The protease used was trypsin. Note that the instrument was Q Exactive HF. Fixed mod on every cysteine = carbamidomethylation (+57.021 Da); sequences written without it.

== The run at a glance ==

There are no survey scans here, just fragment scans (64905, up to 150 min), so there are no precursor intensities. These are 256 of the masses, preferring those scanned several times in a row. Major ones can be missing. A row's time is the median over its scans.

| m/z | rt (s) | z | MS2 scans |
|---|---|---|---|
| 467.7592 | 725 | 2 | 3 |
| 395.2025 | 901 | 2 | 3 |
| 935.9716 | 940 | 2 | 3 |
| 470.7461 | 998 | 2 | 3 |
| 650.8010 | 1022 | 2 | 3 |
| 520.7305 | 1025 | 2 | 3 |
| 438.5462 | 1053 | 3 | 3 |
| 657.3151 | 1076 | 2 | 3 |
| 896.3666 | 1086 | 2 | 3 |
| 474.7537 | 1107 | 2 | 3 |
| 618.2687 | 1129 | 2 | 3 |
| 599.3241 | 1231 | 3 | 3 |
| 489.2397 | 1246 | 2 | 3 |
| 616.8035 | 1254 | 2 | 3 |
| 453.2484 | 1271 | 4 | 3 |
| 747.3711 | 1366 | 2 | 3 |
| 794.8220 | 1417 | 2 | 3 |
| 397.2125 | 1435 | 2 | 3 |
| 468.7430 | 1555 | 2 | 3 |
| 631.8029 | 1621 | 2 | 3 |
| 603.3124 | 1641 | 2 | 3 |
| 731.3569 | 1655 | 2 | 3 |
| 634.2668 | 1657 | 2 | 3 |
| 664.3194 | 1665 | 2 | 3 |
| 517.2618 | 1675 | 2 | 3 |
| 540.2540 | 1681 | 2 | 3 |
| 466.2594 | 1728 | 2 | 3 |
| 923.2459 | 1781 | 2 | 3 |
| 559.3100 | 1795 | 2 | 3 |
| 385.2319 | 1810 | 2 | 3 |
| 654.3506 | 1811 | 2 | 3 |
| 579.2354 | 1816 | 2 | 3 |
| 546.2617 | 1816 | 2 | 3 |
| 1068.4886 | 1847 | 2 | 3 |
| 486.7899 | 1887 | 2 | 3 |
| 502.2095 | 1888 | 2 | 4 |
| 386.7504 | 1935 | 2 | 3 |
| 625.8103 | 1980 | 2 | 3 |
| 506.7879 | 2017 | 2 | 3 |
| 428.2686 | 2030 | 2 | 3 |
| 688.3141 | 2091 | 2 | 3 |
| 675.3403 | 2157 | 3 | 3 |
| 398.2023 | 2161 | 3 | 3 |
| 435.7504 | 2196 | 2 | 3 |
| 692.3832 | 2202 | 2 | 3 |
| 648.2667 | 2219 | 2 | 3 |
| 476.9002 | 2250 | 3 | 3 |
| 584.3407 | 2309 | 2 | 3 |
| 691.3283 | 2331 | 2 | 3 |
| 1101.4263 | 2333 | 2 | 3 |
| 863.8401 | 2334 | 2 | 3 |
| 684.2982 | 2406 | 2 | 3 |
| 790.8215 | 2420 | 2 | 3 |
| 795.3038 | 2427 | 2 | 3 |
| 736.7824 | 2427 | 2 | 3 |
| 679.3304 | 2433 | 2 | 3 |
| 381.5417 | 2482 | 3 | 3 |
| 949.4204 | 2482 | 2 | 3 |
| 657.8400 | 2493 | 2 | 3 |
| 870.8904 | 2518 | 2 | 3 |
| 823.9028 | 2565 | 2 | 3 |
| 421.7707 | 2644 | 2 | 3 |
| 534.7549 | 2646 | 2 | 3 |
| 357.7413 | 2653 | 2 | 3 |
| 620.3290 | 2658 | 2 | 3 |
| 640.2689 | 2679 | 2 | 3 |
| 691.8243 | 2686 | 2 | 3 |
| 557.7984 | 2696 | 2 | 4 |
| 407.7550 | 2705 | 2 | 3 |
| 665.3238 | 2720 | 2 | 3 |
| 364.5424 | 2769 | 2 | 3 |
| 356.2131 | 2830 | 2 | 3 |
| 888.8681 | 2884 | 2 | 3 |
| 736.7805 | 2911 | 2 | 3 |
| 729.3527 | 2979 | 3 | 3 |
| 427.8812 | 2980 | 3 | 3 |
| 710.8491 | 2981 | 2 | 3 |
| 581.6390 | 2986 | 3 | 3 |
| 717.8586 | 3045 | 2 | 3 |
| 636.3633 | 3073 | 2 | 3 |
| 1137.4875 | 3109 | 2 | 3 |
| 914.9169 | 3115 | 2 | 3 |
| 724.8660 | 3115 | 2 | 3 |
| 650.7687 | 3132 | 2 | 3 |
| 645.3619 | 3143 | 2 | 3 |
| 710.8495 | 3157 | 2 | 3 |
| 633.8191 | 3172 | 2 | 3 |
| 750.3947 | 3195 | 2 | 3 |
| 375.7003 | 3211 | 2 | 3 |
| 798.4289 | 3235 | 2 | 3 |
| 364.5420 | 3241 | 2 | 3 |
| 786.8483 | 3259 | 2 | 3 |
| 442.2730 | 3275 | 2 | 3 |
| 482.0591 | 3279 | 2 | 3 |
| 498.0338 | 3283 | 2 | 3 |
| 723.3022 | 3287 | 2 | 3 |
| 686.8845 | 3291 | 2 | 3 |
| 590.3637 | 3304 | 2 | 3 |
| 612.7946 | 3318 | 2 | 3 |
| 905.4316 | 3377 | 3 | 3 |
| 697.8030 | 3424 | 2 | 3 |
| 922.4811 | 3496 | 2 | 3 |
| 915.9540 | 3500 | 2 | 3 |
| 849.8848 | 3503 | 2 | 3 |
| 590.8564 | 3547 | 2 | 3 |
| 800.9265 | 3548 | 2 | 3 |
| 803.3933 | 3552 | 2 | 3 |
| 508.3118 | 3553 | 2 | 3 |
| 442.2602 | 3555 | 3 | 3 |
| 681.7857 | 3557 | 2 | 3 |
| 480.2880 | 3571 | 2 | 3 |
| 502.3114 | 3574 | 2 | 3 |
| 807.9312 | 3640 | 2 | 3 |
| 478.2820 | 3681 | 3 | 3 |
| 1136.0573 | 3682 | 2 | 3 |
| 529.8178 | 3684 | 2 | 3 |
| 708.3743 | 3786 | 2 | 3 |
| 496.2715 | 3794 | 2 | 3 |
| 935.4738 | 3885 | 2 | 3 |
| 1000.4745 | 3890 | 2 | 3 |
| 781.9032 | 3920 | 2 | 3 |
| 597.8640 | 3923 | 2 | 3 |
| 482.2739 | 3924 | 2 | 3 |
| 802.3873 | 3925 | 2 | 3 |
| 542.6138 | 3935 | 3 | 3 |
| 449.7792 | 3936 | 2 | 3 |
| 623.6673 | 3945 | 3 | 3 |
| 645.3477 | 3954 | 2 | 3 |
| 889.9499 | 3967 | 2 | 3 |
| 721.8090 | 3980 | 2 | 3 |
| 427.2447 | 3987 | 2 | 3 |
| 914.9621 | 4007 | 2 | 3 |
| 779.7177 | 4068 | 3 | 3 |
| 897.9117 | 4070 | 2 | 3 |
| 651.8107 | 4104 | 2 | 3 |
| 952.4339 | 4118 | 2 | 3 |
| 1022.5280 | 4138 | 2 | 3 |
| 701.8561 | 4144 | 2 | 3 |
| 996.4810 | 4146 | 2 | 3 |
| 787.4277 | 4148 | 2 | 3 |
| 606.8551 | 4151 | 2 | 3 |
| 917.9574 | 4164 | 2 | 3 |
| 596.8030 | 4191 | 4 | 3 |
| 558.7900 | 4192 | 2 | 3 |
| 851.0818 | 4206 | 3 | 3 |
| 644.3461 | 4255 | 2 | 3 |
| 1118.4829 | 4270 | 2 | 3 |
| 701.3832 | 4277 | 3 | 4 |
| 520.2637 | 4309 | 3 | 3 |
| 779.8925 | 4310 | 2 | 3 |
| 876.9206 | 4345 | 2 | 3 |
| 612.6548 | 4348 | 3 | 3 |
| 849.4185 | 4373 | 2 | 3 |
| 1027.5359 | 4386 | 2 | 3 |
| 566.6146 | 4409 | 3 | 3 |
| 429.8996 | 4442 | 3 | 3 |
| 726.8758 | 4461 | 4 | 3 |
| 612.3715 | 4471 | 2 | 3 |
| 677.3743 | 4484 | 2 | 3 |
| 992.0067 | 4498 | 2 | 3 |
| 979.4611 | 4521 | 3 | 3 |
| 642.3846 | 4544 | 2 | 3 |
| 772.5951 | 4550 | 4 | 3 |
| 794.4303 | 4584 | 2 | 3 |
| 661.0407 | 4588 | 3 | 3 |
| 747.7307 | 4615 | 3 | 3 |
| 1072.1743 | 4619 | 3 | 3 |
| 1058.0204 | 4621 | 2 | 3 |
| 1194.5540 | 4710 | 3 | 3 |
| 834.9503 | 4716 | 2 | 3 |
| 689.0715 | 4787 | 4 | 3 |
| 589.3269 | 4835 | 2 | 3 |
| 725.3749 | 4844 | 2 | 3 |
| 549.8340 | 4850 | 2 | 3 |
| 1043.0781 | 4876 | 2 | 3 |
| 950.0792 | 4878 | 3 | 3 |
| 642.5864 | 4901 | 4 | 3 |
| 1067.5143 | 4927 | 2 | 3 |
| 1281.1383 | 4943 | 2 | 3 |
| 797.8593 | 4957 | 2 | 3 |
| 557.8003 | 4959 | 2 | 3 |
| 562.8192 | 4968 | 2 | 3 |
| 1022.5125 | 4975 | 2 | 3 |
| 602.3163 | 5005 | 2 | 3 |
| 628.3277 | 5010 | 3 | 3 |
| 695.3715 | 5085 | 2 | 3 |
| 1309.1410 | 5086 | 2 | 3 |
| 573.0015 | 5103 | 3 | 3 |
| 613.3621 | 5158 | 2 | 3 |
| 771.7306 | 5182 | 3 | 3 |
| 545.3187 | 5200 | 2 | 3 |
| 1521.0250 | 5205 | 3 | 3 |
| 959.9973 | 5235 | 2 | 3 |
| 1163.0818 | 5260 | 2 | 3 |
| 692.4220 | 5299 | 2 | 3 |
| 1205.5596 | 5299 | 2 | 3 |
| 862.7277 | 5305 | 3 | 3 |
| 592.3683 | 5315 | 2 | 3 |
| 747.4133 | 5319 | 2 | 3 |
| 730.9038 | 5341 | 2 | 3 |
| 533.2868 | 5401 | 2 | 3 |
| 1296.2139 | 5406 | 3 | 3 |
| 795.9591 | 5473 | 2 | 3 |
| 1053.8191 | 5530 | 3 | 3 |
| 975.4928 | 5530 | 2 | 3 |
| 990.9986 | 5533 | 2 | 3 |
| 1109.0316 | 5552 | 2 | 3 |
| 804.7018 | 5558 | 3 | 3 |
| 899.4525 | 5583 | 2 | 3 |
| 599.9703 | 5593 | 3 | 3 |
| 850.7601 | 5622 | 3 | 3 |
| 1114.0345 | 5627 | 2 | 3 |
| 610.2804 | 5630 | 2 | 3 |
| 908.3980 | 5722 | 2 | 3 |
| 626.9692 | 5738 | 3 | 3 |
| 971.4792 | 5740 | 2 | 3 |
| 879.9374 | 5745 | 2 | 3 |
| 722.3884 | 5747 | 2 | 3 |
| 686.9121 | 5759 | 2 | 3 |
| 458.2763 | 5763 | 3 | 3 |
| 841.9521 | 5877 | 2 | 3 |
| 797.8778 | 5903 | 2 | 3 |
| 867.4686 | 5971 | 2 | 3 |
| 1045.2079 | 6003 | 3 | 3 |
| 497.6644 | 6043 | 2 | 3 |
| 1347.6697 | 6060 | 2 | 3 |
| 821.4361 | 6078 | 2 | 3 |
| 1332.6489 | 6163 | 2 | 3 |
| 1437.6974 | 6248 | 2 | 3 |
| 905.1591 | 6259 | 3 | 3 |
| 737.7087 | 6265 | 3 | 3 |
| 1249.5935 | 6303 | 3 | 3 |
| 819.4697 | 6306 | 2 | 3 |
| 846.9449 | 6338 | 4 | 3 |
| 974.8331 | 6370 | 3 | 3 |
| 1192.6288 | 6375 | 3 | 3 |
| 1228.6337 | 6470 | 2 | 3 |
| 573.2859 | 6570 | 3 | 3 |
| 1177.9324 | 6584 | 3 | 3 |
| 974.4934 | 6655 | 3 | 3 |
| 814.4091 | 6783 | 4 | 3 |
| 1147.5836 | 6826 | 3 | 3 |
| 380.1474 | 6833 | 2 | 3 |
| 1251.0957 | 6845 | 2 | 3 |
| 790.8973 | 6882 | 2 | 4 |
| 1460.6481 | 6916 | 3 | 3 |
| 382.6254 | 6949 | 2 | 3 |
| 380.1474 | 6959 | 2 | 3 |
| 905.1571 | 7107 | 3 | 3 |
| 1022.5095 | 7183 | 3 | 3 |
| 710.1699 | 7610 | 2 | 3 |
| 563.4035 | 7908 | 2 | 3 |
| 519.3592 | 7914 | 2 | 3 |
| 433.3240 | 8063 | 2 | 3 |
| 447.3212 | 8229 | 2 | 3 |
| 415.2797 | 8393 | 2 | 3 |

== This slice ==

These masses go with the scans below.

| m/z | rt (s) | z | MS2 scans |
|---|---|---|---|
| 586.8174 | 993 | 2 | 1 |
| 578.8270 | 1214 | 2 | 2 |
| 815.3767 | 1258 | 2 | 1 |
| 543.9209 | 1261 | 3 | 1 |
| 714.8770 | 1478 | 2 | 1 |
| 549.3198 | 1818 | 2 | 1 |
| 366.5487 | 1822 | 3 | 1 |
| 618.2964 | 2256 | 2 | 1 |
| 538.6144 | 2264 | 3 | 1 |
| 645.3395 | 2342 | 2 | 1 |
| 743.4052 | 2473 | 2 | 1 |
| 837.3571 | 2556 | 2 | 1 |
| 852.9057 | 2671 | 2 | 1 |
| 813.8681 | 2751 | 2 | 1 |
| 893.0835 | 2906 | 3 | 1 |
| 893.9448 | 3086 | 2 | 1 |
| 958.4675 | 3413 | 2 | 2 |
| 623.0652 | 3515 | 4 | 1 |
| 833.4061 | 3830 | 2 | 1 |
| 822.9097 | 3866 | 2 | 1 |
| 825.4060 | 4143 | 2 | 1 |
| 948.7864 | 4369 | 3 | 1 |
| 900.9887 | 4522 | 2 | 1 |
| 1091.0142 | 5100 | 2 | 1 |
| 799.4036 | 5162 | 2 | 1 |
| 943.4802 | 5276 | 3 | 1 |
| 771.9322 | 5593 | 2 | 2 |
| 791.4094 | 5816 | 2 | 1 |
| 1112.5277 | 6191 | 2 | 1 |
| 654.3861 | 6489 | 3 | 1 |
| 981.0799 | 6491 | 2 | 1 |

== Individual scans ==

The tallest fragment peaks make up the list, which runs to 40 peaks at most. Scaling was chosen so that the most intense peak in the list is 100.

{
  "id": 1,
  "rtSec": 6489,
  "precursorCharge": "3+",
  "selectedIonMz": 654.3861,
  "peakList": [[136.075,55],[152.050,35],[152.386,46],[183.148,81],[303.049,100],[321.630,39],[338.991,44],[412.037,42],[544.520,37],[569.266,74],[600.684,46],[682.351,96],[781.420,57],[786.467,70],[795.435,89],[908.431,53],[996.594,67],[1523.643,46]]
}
Sequences that fit: {"LPGWEVIVAPLEAVQLVK": "60%"}
Explained peaks:
a2: 183.148
b6: 682.351
y7: 786.467
b7: 795.435
y9: 996.594

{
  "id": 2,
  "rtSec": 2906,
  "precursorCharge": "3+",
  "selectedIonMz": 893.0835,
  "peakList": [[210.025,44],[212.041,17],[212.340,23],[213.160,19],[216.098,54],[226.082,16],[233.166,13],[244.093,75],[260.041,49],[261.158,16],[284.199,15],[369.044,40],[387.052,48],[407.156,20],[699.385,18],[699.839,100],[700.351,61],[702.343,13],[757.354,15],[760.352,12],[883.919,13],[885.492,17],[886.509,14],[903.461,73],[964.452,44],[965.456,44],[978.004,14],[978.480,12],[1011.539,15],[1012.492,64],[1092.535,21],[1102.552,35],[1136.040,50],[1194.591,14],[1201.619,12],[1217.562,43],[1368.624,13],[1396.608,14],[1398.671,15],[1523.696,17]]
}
Sequences that fit: {"NEYSNDSSIDLHTVAQPGDKMEVK": "90%"}
Explained peaks:
a2: 216.098
b2-H2O: 226.082
b2: 244.093
b3: 407.156
y8: 903.461
y18^2+: 978.004
y20^2+: 1092.535
y10: 1102.552
y21^2+: 1136.040
y11: 1201.619
y22^2+: 1217.562

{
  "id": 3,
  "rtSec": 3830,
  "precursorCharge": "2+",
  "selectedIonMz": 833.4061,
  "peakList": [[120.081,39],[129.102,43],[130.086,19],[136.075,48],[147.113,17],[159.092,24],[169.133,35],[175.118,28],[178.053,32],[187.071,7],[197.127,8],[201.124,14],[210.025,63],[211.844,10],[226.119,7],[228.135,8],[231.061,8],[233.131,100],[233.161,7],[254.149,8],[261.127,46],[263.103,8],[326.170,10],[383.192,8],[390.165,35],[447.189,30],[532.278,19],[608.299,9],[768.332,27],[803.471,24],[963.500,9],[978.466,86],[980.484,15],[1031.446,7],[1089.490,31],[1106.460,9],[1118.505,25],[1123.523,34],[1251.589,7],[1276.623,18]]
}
Sequences that fit: {"M(ox)IEGIQPICFENAK": "99%"}
Explained peaks:
immonium F: 120.081
y1-H2O: 129.102
y1-NH3: 130.086
y1: 147.113
int. EG: 187.071
b2-CH4SO: 197.127
y2-NH3: 201.124
int. QP: 226.119
a2: 233.131
b2: 261.127
b3-CH4SO: 326.170
b4-CH4SO: 383.192
b3: 390.165
b4: 447.189
y5: 608.299
y6: 768.332
y8: 978.466
y9-NH3: 1089.490
y11: 1276.623

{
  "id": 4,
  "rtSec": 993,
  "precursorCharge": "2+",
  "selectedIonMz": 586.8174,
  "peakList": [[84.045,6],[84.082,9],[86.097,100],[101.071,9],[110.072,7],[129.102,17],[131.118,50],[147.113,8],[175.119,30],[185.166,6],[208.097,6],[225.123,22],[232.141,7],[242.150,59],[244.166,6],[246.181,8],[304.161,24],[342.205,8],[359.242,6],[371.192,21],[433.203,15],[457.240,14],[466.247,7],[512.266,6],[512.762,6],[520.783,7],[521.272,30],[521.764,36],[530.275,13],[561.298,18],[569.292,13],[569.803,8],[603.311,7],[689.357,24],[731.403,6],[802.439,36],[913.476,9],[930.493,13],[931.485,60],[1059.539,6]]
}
Sequences that fit: {"LQELQKEER": "99%"}
Explained peaks:
immonium E-H2O: 84.045
immonium K-NH3: 84.082
immonium L/I: 86.097
immonium Q: 101.071
y1: 175.119
b2-NH3: 225.123
b2: 242.150
y2: 304.161
b3: 371.192
y3: 433.203
y7-H2O^2+: 457.240
y7^2+: 466.247
y8-H2O^2+: 521.272
y8-NH3^2+: 521.764
y8^2+: 530.275
y4: 561.298
y5: 689.357
y6: 802.439
y7-H2O: 913.476
y7: 931.485
y8: 1059.539

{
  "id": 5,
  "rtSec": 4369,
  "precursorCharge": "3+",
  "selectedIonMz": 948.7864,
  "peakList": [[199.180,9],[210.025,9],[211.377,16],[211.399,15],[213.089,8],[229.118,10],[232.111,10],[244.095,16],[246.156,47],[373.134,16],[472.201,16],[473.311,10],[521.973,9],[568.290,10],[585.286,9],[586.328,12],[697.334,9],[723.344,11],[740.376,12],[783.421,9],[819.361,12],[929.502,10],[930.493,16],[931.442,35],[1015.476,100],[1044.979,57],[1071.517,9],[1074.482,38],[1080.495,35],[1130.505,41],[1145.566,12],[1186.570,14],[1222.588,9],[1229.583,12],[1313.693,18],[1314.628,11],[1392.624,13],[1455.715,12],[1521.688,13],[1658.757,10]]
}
Sequences that fit: {"AGDEVLVAPGIYHEYVDPVNGGTEDAR as its M+1 isotope": "99%"}
Explained peaks:
int. EV: 229.118
b3: 244.095
y2: 246.156
b4: 373.134
b5: 472.201
int. PGIYH: 568.290
b6: 585.286
y8: 819.361
y10: 1015.476
y19^2+: 1044.979
y20-H2O^2+: 1071.517
y20^2+: 1080.495
y11: 1130.505
y22^2+: 1186.570
y12: 1229.583
y13: 1392.624
y14: 1521.688
y15: 1658.757

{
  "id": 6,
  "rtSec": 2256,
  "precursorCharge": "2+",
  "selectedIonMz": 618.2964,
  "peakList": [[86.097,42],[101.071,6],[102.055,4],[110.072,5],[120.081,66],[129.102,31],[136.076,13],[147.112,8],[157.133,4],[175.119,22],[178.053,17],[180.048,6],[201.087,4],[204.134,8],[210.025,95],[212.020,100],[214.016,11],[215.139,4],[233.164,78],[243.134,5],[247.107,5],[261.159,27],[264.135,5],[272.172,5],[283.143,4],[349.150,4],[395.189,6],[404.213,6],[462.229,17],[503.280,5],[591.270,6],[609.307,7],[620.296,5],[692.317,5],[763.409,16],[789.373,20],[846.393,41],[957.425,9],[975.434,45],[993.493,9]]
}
Sequences that fit: {"FLEGPTEATDR": "99%"}
Explained peaks:
immonium L/I: 86.097
immonium E: 102.055
immonium F: 120.081
y1: 175.119
int. EA: 201.087
int. LE-CO: 215.139
a2: 233.164
int. LE: 243.134
b2: 261.159
y7^2+: 395.189
y4: 462.229
y5: 591.270
y6: 692.317
y7: 789.373
y8: 846.393
y9-H2O: 957.425
y9: 975.434

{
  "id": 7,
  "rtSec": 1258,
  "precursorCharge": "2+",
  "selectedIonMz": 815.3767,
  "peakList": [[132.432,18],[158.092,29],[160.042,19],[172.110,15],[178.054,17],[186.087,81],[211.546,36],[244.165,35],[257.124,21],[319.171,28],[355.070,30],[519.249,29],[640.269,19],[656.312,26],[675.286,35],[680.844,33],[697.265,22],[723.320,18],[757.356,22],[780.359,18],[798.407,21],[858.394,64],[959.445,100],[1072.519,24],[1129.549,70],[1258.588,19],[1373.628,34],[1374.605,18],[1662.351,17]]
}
Sequences that fit: {"NAADEGLTTTHAESGR": "99%"}
Explained peaks:
a2: 158.092
b2: 186.087
b3: 257.124
y3: 319.171
y5: 519.249
y6: 656.312
y7: 757.356
y8: 858.394
y9: 959.445
y10: 1072.519
y11: 1129.549
y12: 1258.588
y13: 1373.628

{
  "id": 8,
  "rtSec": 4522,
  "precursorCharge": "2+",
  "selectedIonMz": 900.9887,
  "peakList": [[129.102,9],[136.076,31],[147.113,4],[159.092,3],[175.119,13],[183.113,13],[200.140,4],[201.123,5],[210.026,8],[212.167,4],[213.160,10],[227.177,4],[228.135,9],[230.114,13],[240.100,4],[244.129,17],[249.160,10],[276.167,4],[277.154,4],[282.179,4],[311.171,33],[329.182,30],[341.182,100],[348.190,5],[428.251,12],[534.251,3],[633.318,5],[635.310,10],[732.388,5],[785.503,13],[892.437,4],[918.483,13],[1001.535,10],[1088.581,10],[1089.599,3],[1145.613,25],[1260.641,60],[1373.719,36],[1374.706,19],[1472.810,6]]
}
Sequences that fit: {"VTQVLN(deam)GGLSVVVEETR": "99%"}
Explained peaks:
y1: 175.119
b2-H2O: 183.113
int. QV-CO: 200.140
b2: 201.123
int. VL: 213.160
int. QV: 228.135
int. TQ: 230.114
y2: 276.167
b3-H2O: 311.171
b3: 329.182
b4: 428.251
y4: 534.251
y5: 633.318
y6: 732.388
y8: 918.483
y10: 1088.581
y11: 1145.613
y12: 1260.641
y13: 1373.719
y14: 1472.810

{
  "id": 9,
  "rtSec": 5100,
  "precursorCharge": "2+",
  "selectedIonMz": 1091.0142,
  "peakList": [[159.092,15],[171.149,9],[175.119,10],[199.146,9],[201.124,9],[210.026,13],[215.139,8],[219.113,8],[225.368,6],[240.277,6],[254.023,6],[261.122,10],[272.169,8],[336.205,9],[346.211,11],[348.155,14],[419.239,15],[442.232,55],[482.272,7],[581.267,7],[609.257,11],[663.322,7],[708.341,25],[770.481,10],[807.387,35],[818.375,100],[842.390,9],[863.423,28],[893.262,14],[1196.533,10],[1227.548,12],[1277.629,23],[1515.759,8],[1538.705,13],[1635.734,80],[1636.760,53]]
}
Sequences that fit: {"VVFAEPPVDICYQEDFPR": "90%"}
Explained peaks:
a2: 171.149
y1: 175.119
b2: 199.146
int. FA: 219.113
y2: 272.169
b3: 346.211
int. FAE: 348.155
y3: 419.239
y5: 663.322
y13^2+: 818.375
y9: 1227.548
y12: 1538.705
y13: 1635.734

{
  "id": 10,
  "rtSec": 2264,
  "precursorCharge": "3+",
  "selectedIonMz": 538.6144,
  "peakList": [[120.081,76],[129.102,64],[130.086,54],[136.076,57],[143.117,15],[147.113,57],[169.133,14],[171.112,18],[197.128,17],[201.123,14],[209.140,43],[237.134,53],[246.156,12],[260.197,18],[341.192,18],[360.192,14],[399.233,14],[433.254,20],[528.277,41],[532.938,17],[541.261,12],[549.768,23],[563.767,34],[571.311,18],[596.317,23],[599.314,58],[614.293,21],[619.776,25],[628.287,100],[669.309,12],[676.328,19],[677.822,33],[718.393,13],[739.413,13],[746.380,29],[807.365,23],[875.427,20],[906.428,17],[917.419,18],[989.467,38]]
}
Sequences that fit: {"RLEEAFENHEVLK": "99%"}
Explained peaks:
immonium F: 120.081
y1-H2O: 129.102
y1-NH3: 130.086
y1: 147.113
y2: 260.197
b3: 399.233
b4: 528.277
prec-NH3^3+: 532.938
b9^2+: 563.767
b5: 599.314
b10-NH3^2+: 619.776
b10^2+: 628.287
b11-NH3^2+: 669.309
b11^2+: 677.822
y6: 739.413
b6: 746.380
b7: 875.427
b8: 989.467

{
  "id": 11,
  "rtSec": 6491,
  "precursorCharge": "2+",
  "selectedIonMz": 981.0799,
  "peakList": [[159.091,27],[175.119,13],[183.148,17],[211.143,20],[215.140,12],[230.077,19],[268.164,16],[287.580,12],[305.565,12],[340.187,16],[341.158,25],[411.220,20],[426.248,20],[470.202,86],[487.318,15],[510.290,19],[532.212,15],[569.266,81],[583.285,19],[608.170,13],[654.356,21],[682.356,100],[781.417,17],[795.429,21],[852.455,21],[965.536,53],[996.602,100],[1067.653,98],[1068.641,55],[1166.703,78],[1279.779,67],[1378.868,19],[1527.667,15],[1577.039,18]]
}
Sequences that fit: {"LPGWEVIVAPLEAVQLVK": "90%"}
Explained peaks:
immonium W: 159.091
a2: 183.148
b2: 211.143
b3: 268.164
int. PLE: 340.187
int. PGW: 341.158
int. APLE: 411.220
int. PGWE: 470.202
y4: 487.318
int. PLEAV: 510.290
int. PGWEV: 569.266
b5: 583.285
a6: 654.356
b6: 682.356
b7: 795.429
b9: 965.536
y9: 996.602
y10: 1067.653
y11: 1166.703
y12: 1279.779
y13: 1378.868

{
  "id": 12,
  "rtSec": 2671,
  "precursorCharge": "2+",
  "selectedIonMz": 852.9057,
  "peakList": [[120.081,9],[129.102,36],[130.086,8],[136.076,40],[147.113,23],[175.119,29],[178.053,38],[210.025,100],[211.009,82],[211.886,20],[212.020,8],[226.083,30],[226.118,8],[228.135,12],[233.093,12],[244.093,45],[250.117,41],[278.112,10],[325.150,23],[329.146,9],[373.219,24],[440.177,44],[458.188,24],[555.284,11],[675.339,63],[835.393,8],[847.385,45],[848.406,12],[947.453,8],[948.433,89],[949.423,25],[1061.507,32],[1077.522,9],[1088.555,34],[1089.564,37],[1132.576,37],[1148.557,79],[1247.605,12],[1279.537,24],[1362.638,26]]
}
Sequences that fit: {"ENVDVSITGN(deam)STNPTR": "95%"}
Explained peaks:
y1: 175.119
b2-H2O: 226.083
b2: 244.093
b3-H2O: 325.150
int. NVD: 329.146
y3: 373.219
b4-H2O: 440.177
b4: 458.188
y6: 675.339
y8: 847.385
y9: 948.433
y10: 1061.507
y11: 1148.557
y12: 1247.605
y13: 1362.638

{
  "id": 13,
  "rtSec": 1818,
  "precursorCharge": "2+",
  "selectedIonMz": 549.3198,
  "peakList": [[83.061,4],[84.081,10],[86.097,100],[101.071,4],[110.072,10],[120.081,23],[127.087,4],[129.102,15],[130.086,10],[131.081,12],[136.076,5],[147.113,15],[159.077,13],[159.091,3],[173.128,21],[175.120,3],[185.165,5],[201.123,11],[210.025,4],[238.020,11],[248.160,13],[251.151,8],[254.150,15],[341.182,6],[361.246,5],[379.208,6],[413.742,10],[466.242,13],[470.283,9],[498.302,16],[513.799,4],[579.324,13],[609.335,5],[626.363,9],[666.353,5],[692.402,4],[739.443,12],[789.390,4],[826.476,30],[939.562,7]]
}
Sequences that fit: {"ASLSLQHITK": "99%"}
Explained peaks:
immonium K-NH3: 84.081
immonium L/I: 86.097
immonium Q: 101.071
immonium H: 110.072
y1-H2O: 129.102
y1-NH3: 130.086
a2: 131.081
y1: 147.113
b2: 159.077
int. SL-CO: 173.128
int. SL: 201.123
y2: 248.160
int. HI: 251.151
b3-H2O: 254.150
b4-H2O: 341.182
y3: 361.246
int. LQH: 379.208
y7^2+: 413.742
int. SLQH: 466.242
y8^2+: 470.283
y4: 498.302
y9^2+: 513.799
y5-NH3: 609.335
y5: 626.363
y6: 739.443
y7: 826.476
y8: 939.562

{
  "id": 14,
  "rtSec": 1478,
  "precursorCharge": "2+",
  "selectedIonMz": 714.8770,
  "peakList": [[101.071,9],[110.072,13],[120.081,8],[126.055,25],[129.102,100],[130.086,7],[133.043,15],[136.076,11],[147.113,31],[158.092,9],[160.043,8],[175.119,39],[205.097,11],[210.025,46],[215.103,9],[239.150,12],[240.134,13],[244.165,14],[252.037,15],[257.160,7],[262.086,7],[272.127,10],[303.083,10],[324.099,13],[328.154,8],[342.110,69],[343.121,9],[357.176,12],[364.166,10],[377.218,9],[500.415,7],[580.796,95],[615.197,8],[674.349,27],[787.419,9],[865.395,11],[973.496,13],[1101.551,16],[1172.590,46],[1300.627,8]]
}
Sequences that fit: {"KQAQDAIAVEAER": "99%"}
Explained peaks:
immonium Q: 101.071
y1-NH3: 158.092
y1: 175.119
b2-H2O: 239.150
b2-NH3: 240.134
b2: 257.160
y6: 674.349
y7: 787.419
y9: 973.496
y10: 1101.551
y11: 1172.590

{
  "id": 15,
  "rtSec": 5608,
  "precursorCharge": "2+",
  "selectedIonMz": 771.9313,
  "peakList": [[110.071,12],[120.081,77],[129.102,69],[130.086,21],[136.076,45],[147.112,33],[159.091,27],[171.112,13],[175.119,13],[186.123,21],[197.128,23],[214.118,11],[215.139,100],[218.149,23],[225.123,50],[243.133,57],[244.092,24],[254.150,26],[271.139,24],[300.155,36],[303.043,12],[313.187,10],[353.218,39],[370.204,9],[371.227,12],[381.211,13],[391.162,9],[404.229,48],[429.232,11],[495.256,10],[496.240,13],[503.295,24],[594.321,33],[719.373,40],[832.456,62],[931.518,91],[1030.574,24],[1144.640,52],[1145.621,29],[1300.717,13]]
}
Sequences that fit: {"ELGVNVVLSEVWAK": "99%"}
Explained peaks:
y1-H2O: 129.102
y1-NH3: 130.086
y1: 147.112
immonium W: 159.091
int. LG: 171.112
int. VN-CO: 186.123
int. VN: 214.118
a2: 215.139
y2: 218.149
b2-H2O: 225.123
b2: 243.133
int. GVN: 271.139
b3: 300.155
int. VNV: 313.187
b4-H2O: 381.211
y3: 404.229
int. VLSE: 429.232
b5-H2O: 495.256
b5-NH3: 496.240
y4: 503.295
b6-H2O: 594.321
y6: 719.373
y7: 832.456
y8: 931.518
y10: 1144.640
y12: 1300.717

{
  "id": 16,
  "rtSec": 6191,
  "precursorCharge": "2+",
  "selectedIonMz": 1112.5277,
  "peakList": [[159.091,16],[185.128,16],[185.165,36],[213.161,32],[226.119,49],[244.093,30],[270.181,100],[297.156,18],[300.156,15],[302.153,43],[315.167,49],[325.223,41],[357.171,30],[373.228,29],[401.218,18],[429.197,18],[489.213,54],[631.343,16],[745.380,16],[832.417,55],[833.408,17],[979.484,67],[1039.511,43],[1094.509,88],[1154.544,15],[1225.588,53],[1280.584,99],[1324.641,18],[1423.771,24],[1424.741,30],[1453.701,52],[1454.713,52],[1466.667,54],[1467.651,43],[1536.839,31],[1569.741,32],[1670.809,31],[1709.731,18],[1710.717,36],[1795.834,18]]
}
Sequences that fit: {"VLGMIDQWWDFSNANDAIK as its M+1 isotope": "70%", "VLGMIDQ(deam)WWDFSNANDAIK": "25%"}
A deamidated peptide is hard to tell from a heavier isotope of the unmodified one.
Explained peaks (top candidate):
immonium W: 159.091
int. AI: 185.128
a2: 185.165
b2: 213.161
int. DQ: 244.093
b3: 270.181
int. DAI: 300.156
int. LGM: 302.153
a4: 373.228
b4: 401.218
y6: 631.343
y7: 745.380
y8: 832.417
y9: 979.484
y10: 1094.509
y11: 1280.584
y12: 1466.667
y14: 1709.731

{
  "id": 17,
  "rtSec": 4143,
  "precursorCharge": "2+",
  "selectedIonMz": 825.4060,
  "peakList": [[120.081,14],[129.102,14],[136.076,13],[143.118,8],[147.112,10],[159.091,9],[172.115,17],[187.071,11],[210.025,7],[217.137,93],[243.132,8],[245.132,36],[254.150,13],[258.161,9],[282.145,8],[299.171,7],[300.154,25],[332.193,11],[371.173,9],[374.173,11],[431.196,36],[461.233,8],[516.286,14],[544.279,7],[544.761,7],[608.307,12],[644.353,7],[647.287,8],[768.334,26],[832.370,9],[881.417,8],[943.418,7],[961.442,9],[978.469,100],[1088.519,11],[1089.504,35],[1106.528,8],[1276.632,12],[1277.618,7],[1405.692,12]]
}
Compared with scan 3, the neutral mass is about 16.00 Da lighter. Shared peaks include scan 3's y1, y5, y6, y8 and y11. Shifted by that mass: scan 3's b2 to 245.132, b3 to 374.173, b4 to 431.196.
Sequences that fit: {"MIEGIQPICFENAK": "99%"}
Explained peaks:
immonium F: 120.081
y1-H2O: 129.102
y1: 147.112
int. EG: 187.071
a2: 217.137
int. IE: 243.132
b2: 245.132
int. IEG-H2O: 282.145
int. GIQ: 299.171
int. IEG: 300.154
y3: 332.193
int. PIC: 371.173
b3: 374.173
b4: 431.196
y4: 461.233
a5: 516.286
b5: 544.279
y9-H2O^2+: 544.761
y5: 608.307
int. PICFE: 647.287
y6: 768.334
y7: 881.417
y8-NH3: 961.442
y8: 978.469
y9-H2O: 1088.519
y9-NH3: 1089.504
y9: 1106.528
y11: 1276.632

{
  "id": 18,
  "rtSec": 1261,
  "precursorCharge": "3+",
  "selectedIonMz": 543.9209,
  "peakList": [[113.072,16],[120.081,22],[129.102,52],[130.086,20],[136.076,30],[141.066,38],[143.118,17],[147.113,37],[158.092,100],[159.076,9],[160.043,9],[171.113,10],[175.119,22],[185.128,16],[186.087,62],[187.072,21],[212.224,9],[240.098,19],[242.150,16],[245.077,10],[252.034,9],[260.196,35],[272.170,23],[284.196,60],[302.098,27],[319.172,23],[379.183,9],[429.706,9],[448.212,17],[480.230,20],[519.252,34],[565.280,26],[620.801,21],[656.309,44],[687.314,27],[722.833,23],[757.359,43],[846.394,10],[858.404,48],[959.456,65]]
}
The same neutral mass as scan 7, at another charge and at about the same time. Recurring here: scan 7's b2, y3, y5, y6, y7, y8 and y9.
Sequences that fit: {"NAADEGLTTTHAESGR": "99%"}
Explained peaks:
int. GL-CO: 143.118
a2: 158.092
int. AD-CO: 159.076
int. GL: 171.113
y1: 175.119
b2: 186.087
int. AD: 187.072
b3-NH3: 240.098
int. DE: 245.077
int. DEG: 302.098
y3: 319.172
y7^2+: 379.183
y8^2+: 429.706
y4: 448.212
y9^2+: 480.230
y5: 519.252
y11^2+: 565.280
y12-H2O^2+: 620.801
y6: 656.309
y13^2+: 687.314
y14^2+: 722.833
y7: 757.359
y8: 858.404
y9: 959.456

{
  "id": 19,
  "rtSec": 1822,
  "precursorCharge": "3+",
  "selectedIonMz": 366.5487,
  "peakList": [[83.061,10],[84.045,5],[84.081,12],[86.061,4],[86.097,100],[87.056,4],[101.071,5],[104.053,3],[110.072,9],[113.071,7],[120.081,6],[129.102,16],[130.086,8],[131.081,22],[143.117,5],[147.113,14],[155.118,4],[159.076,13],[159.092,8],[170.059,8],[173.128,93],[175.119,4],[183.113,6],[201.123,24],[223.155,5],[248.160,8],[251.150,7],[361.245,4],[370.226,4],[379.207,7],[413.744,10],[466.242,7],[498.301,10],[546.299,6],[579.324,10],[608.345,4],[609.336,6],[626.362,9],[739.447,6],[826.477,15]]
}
The same neutral mass as scan 13, at another charge and at about the same time. Shared peaks include scan 13's y1, y2, y3, y4, y5, y6, y7 and y7^2+.
Sequences that fit: {"ASLSLQHITK": "99%"}
Explained peaks:
immonium Q-NH3: 84.045
immonium K-NH3: 84.081
immonium L/I: 86.097
immonium Q: 101.071
immonium H: 110.072
y1-H2O: 129.102
y1-NH3: 130.086
a2: 131.081
y1: 147.113
b2: 159.076
int. SL-CO: 173.128
int. SL-H2O: 183.113
int. SL: 201.123
int. HI-CO: 223.155
y2: 248.160
int. HI: 251.150
y3: 361.245
y6^2+: 370.226
int. LQH: 379.207
y7^2+: 413.744
int. SLQH: 466.242
y4: 498.301
y5-H2O: 608.345
y5-NH3: 609.336
y5: 626.362
y6: 739.447
y7: 826.477

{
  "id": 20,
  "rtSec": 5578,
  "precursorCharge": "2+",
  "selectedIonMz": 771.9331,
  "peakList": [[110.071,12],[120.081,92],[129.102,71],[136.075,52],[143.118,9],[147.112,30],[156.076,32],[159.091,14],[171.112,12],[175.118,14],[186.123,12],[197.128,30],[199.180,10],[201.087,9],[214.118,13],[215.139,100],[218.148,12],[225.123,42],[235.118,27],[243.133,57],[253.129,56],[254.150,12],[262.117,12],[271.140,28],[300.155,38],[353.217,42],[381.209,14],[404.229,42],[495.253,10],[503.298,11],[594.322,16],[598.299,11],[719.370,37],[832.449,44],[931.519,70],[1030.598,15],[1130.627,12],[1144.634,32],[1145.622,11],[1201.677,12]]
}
Same precursor as scan 15. Recurring here: scan 15's y1, y2, y3, y4, y6, y7, y8 and y10.
Sequences that fit: {"ELGVNVVLSEVWAK": "99%"}
Explained peaks:
y1-H2O: 129.102
int. LG-CO: 143.118
y1: 147.112
immonium W: 159.091
int. LG: 171.112
int. VN-CO: 186.123
int. VN: 214.118
a2: 215.139
y2: 218.148
b2-H2O: 225.123
b2: 243.133
int. GVN: 271.140
b3: 300.155
b4-H2O: 381.209
y3: 404.229
b5-H2O: 495.253
y4: 503.298
b6-H2O: 594.322
y6: 719.370
y7: 832.449
y8: 931.519
y9: 1030.598
y10: 1144.634

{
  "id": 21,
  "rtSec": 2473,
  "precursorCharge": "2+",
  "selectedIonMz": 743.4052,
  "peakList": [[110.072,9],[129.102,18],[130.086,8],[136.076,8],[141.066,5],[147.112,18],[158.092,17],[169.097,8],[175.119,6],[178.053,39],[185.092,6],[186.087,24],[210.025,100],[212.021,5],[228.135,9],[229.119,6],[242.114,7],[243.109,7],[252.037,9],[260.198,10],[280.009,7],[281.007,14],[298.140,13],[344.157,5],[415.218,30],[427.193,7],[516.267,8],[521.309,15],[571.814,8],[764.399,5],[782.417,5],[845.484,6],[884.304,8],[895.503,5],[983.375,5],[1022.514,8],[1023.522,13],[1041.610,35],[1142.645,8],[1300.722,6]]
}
Sequences that fit: {"NAGTTPVTHFTVIK": "99%"}
Explained peaks:
immonium H: 110.072
y1-H2O: 129.102
y1-NH3: 130.086
y1: 147.112
a2: 158.092
b2: 186.087
b3: 243.109
y2: 260.198
b4: 344.157
b5-H2O: 427.193
y9^2+: 521.309
y7: 845.484
y9: 1041.610
y10: 1142.645
y12: 1300.722

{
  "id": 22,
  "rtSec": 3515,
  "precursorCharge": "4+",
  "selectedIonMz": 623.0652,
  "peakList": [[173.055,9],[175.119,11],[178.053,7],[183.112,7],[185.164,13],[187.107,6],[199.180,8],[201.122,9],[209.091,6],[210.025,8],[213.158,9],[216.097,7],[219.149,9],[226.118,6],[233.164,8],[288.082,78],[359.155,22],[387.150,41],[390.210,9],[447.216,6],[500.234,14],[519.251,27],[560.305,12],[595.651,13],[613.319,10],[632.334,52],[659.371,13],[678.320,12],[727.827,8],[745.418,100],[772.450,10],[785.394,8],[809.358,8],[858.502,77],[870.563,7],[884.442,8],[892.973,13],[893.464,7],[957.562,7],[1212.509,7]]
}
Sequences that fit: {"NKPEYTPHVDTGDYVIVINADK as its M+1 isotope": "90%"}
Explained peaks:
b2-NH3: 226.118
y4: 447.216
y5: 560.305
y6: 659.371
b13^2+: 727.827
y7: 772.450
b14^2+: 809.358

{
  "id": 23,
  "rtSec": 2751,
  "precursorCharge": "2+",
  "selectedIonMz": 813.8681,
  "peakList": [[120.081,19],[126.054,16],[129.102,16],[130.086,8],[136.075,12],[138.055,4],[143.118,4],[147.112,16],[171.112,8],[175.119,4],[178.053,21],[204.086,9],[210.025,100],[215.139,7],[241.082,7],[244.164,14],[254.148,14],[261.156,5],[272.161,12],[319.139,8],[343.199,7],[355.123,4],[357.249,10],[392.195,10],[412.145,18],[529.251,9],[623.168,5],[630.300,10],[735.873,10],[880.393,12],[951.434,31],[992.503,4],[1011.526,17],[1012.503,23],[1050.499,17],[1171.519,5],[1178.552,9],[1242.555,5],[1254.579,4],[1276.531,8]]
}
Sequences that fit: {"EENGFVASYTHMGGK": "99%"}
Explained peaks:
immonium F: 120.081
y1-H2O: 129.102
y1-NH3: 130.086
immonium Y: 136.075
y1: 147.112
b2-H2O: 241.082
y3: 261.156
int. NGF: 319.139
b3-H2O: 355.123
y4: 392.195
b4-H2O: 412.145
y5: 529.251
y6: 630.300
y8: 880.393
y9: 951.434
y10: 1050.499
y12: 1254.579

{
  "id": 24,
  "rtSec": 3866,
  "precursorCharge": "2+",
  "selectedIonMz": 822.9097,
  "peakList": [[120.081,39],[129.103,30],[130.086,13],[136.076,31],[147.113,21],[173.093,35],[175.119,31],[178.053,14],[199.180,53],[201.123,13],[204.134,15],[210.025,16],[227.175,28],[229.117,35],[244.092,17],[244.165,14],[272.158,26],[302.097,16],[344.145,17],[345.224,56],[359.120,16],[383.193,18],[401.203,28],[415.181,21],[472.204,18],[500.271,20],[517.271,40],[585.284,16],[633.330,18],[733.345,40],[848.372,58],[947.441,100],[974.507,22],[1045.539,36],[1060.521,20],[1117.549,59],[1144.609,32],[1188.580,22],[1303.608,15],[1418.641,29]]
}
Sequences that fit: {"LLDDAGIVDTDGDGIR": "75%", "ILDDAGIVDTDGDGIR": "25%"}
Leucine and isoleucine cannot be told apart here.
Explained peaks (top candidate):
y1: 175.119
a2: 199.180
int. LD-CO: 201.123
b2: 227.175
int. LD: 229.117
int. DAG: 244.092
int. DDA: 302.097
int. LDD: 344.145
y3: 345.224
int. DDAG: 359.120
int. LDDA: 415.181
y5: 517.271
b6: 585.284
y7: 733.345
y8: 848.372
y9: 947.441
y10: 1060.521
y11: 1117.549
y12: 1188.580
y13: 1303.608
y14: 1418.641

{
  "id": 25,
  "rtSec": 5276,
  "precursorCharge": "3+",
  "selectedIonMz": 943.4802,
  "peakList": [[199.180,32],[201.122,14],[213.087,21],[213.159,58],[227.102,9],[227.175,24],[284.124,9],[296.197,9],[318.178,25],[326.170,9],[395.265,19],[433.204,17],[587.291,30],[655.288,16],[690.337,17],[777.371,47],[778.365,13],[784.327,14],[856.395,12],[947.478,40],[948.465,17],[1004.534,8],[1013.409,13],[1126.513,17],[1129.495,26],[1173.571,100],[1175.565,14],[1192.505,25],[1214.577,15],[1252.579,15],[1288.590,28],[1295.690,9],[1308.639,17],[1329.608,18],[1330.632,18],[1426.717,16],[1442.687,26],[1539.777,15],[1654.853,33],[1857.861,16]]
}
Sequences that fit: {"LVLSLGYSHPVEMIDPEGLSSAVDGNK as its M+1 isotope": "90%"}
Explained peaks:
int. LS: 201.122
int. DP: 213.087
b2: 213.159
int. PE: 227.102
int. PEG: 284.124
y3: 318.178
int. PVE: 326.170
b4-H2O: 395.265
y4: 433.204
y12^2+: 587.291
y7: 690.337
y8: 777.371
y10: 947.478
y12: 1173.571
y13: 1288.590
b12: 1295.690
b13: 1426.717
b15: 1654.853
y18: 1857.861

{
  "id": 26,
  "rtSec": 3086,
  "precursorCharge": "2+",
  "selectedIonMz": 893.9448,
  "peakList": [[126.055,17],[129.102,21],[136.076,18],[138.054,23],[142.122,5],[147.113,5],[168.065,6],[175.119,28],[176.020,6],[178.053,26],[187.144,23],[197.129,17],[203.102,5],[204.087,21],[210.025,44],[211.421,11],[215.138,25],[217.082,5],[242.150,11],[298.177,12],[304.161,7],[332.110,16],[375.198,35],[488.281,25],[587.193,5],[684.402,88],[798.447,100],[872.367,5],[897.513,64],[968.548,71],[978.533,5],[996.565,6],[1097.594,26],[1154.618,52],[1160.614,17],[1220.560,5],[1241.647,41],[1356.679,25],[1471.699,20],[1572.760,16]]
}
Sequences that fit: {"LTTDDSGEAVNPVLAER": "99%"}
Explained peaks:
y1: 175.119
a2: 187.144
b2-H2O: 197.129
int. TT: 203.102
b2: 215.138
int. TD: 217.082
b3-H2O: 298.177
y2: 304.161
int. TDD: 332.110
y3: 375.198
y4: 488.281
y6: 684.402
y7: 798.447
b9-H2O: 872.367
y8: 897.513
y9: 968.548
y10: 1097.594
y11: 1154.618
y12: 1241.647
y13: 1356.679
y14: 1471.699
y15: 1572.760

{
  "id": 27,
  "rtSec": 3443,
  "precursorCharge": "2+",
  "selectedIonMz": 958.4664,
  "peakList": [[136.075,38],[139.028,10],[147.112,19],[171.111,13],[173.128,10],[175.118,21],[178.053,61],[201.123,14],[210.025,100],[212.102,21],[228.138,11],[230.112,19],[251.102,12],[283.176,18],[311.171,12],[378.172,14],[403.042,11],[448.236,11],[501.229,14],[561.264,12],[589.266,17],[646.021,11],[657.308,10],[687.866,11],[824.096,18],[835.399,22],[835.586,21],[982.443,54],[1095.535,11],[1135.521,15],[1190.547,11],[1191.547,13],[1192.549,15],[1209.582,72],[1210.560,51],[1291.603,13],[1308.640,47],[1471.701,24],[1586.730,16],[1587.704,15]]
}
Sequences that fit: {"AGTVDYVNLNTSTMETAK as its M+1 isotope": "99%"}
Explained peaks:
immonium Y: 136.075
y1: 147.112
y2-NH3: 201.123
b3-H2O: 212.102
b3: 230.112
b4-H2O: 311.171
y4: 448.236
y5-H2O: 561.264
b6-H2O: 589.266
y9: 982.443
y10: 1095.535
y11-H2O: 1191.547
y11-NH3: 1192.549
y11: 1209.582
y12-NH3: 1291.603
y12: 1308.640
y13: 1471.701
y14: 1586.730

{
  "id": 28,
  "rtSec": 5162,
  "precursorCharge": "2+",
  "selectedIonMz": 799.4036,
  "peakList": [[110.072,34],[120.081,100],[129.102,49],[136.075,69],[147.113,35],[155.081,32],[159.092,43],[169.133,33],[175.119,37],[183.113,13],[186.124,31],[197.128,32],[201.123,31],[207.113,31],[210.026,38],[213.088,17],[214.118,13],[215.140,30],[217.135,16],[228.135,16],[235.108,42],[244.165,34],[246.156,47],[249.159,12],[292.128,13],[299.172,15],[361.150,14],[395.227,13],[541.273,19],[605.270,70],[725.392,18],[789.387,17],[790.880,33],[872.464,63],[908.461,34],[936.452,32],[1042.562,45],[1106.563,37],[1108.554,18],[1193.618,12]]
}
Sequences that fit: {"SFGSIGIFAIPEM(ox)GR": "99%"}
Explained peaks:
immonium F: 120.081
y1: 175.119
a2: 207.113
b2: 235.108
b3: 292.128
b4-H2O: 361.150
y5-CH4SO: 541.273
y5: 605.270
y7-CH4SO: 725.392
y7: 789.387
prec-NH3^2+: 790.880
y8-CH4SO: 872.464
y8: 936.452
y10-CH4SO: 1042.562
y10: 1106.563

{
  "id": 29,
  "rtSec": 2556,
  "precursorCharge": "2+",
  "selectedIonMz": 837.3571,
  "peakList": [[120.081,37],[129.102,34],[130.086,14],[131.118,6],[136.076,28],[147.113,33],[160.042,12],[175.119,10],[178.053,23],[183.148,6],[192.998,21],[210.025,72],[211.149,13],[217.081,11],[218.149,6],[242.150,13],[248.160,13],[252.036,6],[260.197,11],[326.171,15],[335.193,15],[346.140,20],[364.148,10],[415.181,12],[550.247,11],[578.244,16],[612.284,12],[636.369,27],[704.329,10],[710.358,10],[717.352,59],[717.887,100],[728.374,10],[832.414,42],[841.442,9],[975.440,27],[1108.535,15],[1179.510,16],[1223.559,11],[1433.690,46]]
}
Sequences that fit: {"DTFMGFHCGNTASTK": "99%"}
Explained peaks:
immonium F: 120.081
y1-H2O: 129.102
y1-NH3: 130.086
y1: 147.113
b2: 217.081
y2: 248.160
y3: 335.193
b3-H2O: 346.140
b3: 364.148
y9: 975.440
y11: 1179.510
Likely co-fragmented peptide: LQPLDFKENAEQSR/2 at m/z 837.93, with y1 175.119, b2 242.150, y6 704.329, y9 1108.535, y10 1223.559, y12 1433.690

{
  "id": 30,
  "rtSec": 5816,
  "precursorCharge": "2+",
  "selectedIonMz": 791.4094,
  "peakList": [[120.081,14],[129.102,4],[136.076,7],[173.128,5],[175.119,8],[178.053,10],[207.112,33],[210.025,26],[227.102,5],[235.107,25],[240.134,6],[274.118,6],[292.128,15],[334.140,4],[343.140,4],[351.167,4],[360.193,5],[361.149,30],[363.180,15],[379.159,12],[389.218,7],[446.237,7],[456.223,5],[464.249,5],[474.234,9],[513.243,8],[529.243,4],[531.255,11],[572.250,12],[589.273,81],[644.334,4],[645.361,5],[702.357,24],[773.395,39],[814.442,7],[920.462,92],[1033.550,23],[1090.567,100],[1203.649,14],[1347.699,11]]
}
Relative to scan 28, the neutral mass is about 15.99 Da lighter. Shared peaks include scan 28's b2, b3 and y1. Moved by the same mass: that scan's y5 to 589.273, y7 to 773.395, y8 to 920.462, y10 to 1090.567.
Sequences that fit: {"SFGSIGIFAIPEMGR": "99%"}
Explained peaks:
immonium F: 120.081
y1: 175.119
a2: 207.112
int. PE: 227.102
b2: 235.107
b3-H2O: 274.118
b3: 292.128
a4: 351.167
b4-H2O: 361.149
y3: 363.180
b4: 379.159
int. GIFA: 389.218
b5-H2O: 474.234
b6-H2O: 531.255
y5-NH3: 572.250
y5: 589.273
b7-H2O: 644.334
y6: 702.357
y7: 773.395
y8: 920.462
y9: 1033.550
y10: 1090.567
y11: 1203.649
y13: 1347.699

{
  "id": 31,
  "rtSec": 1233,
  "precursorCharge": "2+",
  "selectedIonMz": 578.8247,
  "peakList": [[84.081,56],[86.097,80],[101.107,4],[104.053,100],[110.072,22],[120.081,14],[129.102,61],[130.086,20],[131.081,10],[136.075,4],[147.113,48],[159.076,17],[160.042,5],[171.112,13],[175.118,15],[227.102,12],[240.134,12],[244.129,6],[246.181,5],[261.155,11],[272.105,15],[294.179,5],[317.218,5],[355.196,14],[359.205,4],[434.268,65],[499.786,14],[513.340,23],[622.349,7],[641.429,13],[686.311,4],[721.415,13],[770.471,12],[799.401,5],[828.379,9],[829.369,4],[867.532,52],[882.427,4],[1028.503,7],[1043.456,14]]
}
Sequences that fit: {"GTMPEKPVAVK": "99%"}
Explained peaks:
immonium K-NH3: 84.081
immonium K: 101.107
immonium M: 104.053
y1-H2O: 129.102
y1-NH3: 130.086
a2: 131.081
y1: 147.113
b2: 159.076
int. VA: 171.112
int. PE: 227.102
y2: 246.181
b3-H2O: 272.105
y3: 317.218
int. PEK: 355.196
y8^2+: 434.268
y9^2+: 499.786
y5: 513.340
y6: 641.429
y7: 770.471
y8: 867.532

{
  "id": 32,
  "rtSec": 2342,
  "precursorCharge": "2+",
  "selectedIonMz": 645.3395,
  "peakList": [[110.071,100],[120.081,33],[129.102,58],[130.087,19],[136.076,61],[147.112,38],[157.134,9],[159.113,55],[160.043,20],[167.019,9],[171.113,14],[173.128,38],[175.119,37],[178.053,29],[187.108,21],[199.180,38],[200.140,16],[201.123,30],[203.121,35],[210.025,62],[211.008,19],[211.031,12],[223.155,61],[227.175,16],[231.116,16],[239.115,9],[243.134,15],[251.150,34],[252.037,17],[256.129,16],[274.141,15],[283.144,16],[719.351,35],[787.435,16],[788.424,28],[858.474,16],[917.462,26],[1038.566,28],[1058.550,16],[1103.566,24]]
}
Sequences that fit: {"SVSVETENGVLR": "90%"}
Explained peaks:
a2: 159.113
y1: 175.119
b2: 187.108
b3-H2O: 256.129
b3: 274.141
y7: 788.424
y8: 917.462
y10: 1103.566

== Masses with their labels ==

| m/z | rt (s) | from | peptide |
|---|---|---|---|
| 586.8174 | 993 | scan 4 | LQELQKEER |
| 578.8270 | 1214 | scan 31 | GTMPEKPVAVK |
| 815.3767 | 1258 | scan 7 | NAADEGLTTTHAESGR |
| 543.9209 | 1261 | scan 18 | NAADEGLTTTHAESGR |
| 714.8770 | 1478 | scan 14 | KQAQDAIAVEAER |
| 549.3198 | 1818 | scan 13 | ASLSLQHITK |
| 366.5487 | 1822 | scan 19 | ASLSLQHITK |
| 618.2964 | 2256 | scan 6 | FLEGPTEATDR |
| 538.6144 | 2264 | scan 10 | RLEEAFENHEVLK |
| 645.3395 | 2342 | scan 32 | SVSVETENGVLR |
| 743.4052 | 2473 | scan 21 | NAGTTPVTHFTVIK |
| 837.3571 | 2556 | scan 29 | DTFMGFHCGNTASTK |
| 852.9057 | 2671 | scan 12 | ENVDVSITGN(deam)STNPTR |
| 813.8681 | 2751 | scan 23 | EENGFVASYTHMGGK |
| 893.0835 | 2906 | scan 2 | NEYSNDSSIDLHTVAQPGDKMEVK |
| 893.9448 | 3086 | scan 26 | LTTDDSGEAVNPVLAER |
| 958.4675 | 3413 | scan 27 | AGTVDYVNLNTSTMETAK as its M+1 isotope |
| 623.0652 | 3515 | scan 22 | NKPEYTPHVDTGDYVIVINADK as its M+1 isotope |
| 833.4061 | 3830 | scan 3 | M(ox)IEGIQPICFENAK |
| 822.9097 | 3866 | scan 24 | LLDDAGIVDTDGDGIR (I or L uncertain) |
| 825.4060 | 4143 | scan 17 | MIEGIQPICFENAK |
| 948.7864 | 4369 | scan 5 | AGDEVLVAPGIYHEYVDPVNGGTEDAR as its M+1 isotope |
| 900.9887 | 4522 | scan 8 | VTQVLN(deam)GGLSVVVEETR |
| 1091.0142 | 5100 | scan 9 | VVFAEPPVDICYQEDFPR |
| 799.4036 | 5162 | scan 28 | SFGSIGIFAIPEM(ox)GR |
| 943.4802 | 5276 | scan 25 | LVLSLGYSHPVEMIDPEGLSSAVDGNK as its M+1 isotope |
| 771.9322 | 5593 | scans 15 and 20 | ELGVNVVLSEVWAK |
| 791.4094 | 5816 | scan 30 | SFGSIGIFAIPEMGR |
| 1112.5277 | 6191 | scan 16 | VLGMIDQWWDFSNANDAIK as its M+1 isotope (uncertain) |
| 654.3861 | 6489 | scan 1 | LPGWEVIVAPLEAVQLVK (uncertain) |
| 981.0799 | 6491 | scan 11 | LPGWEVIVAPLEAVQLVK |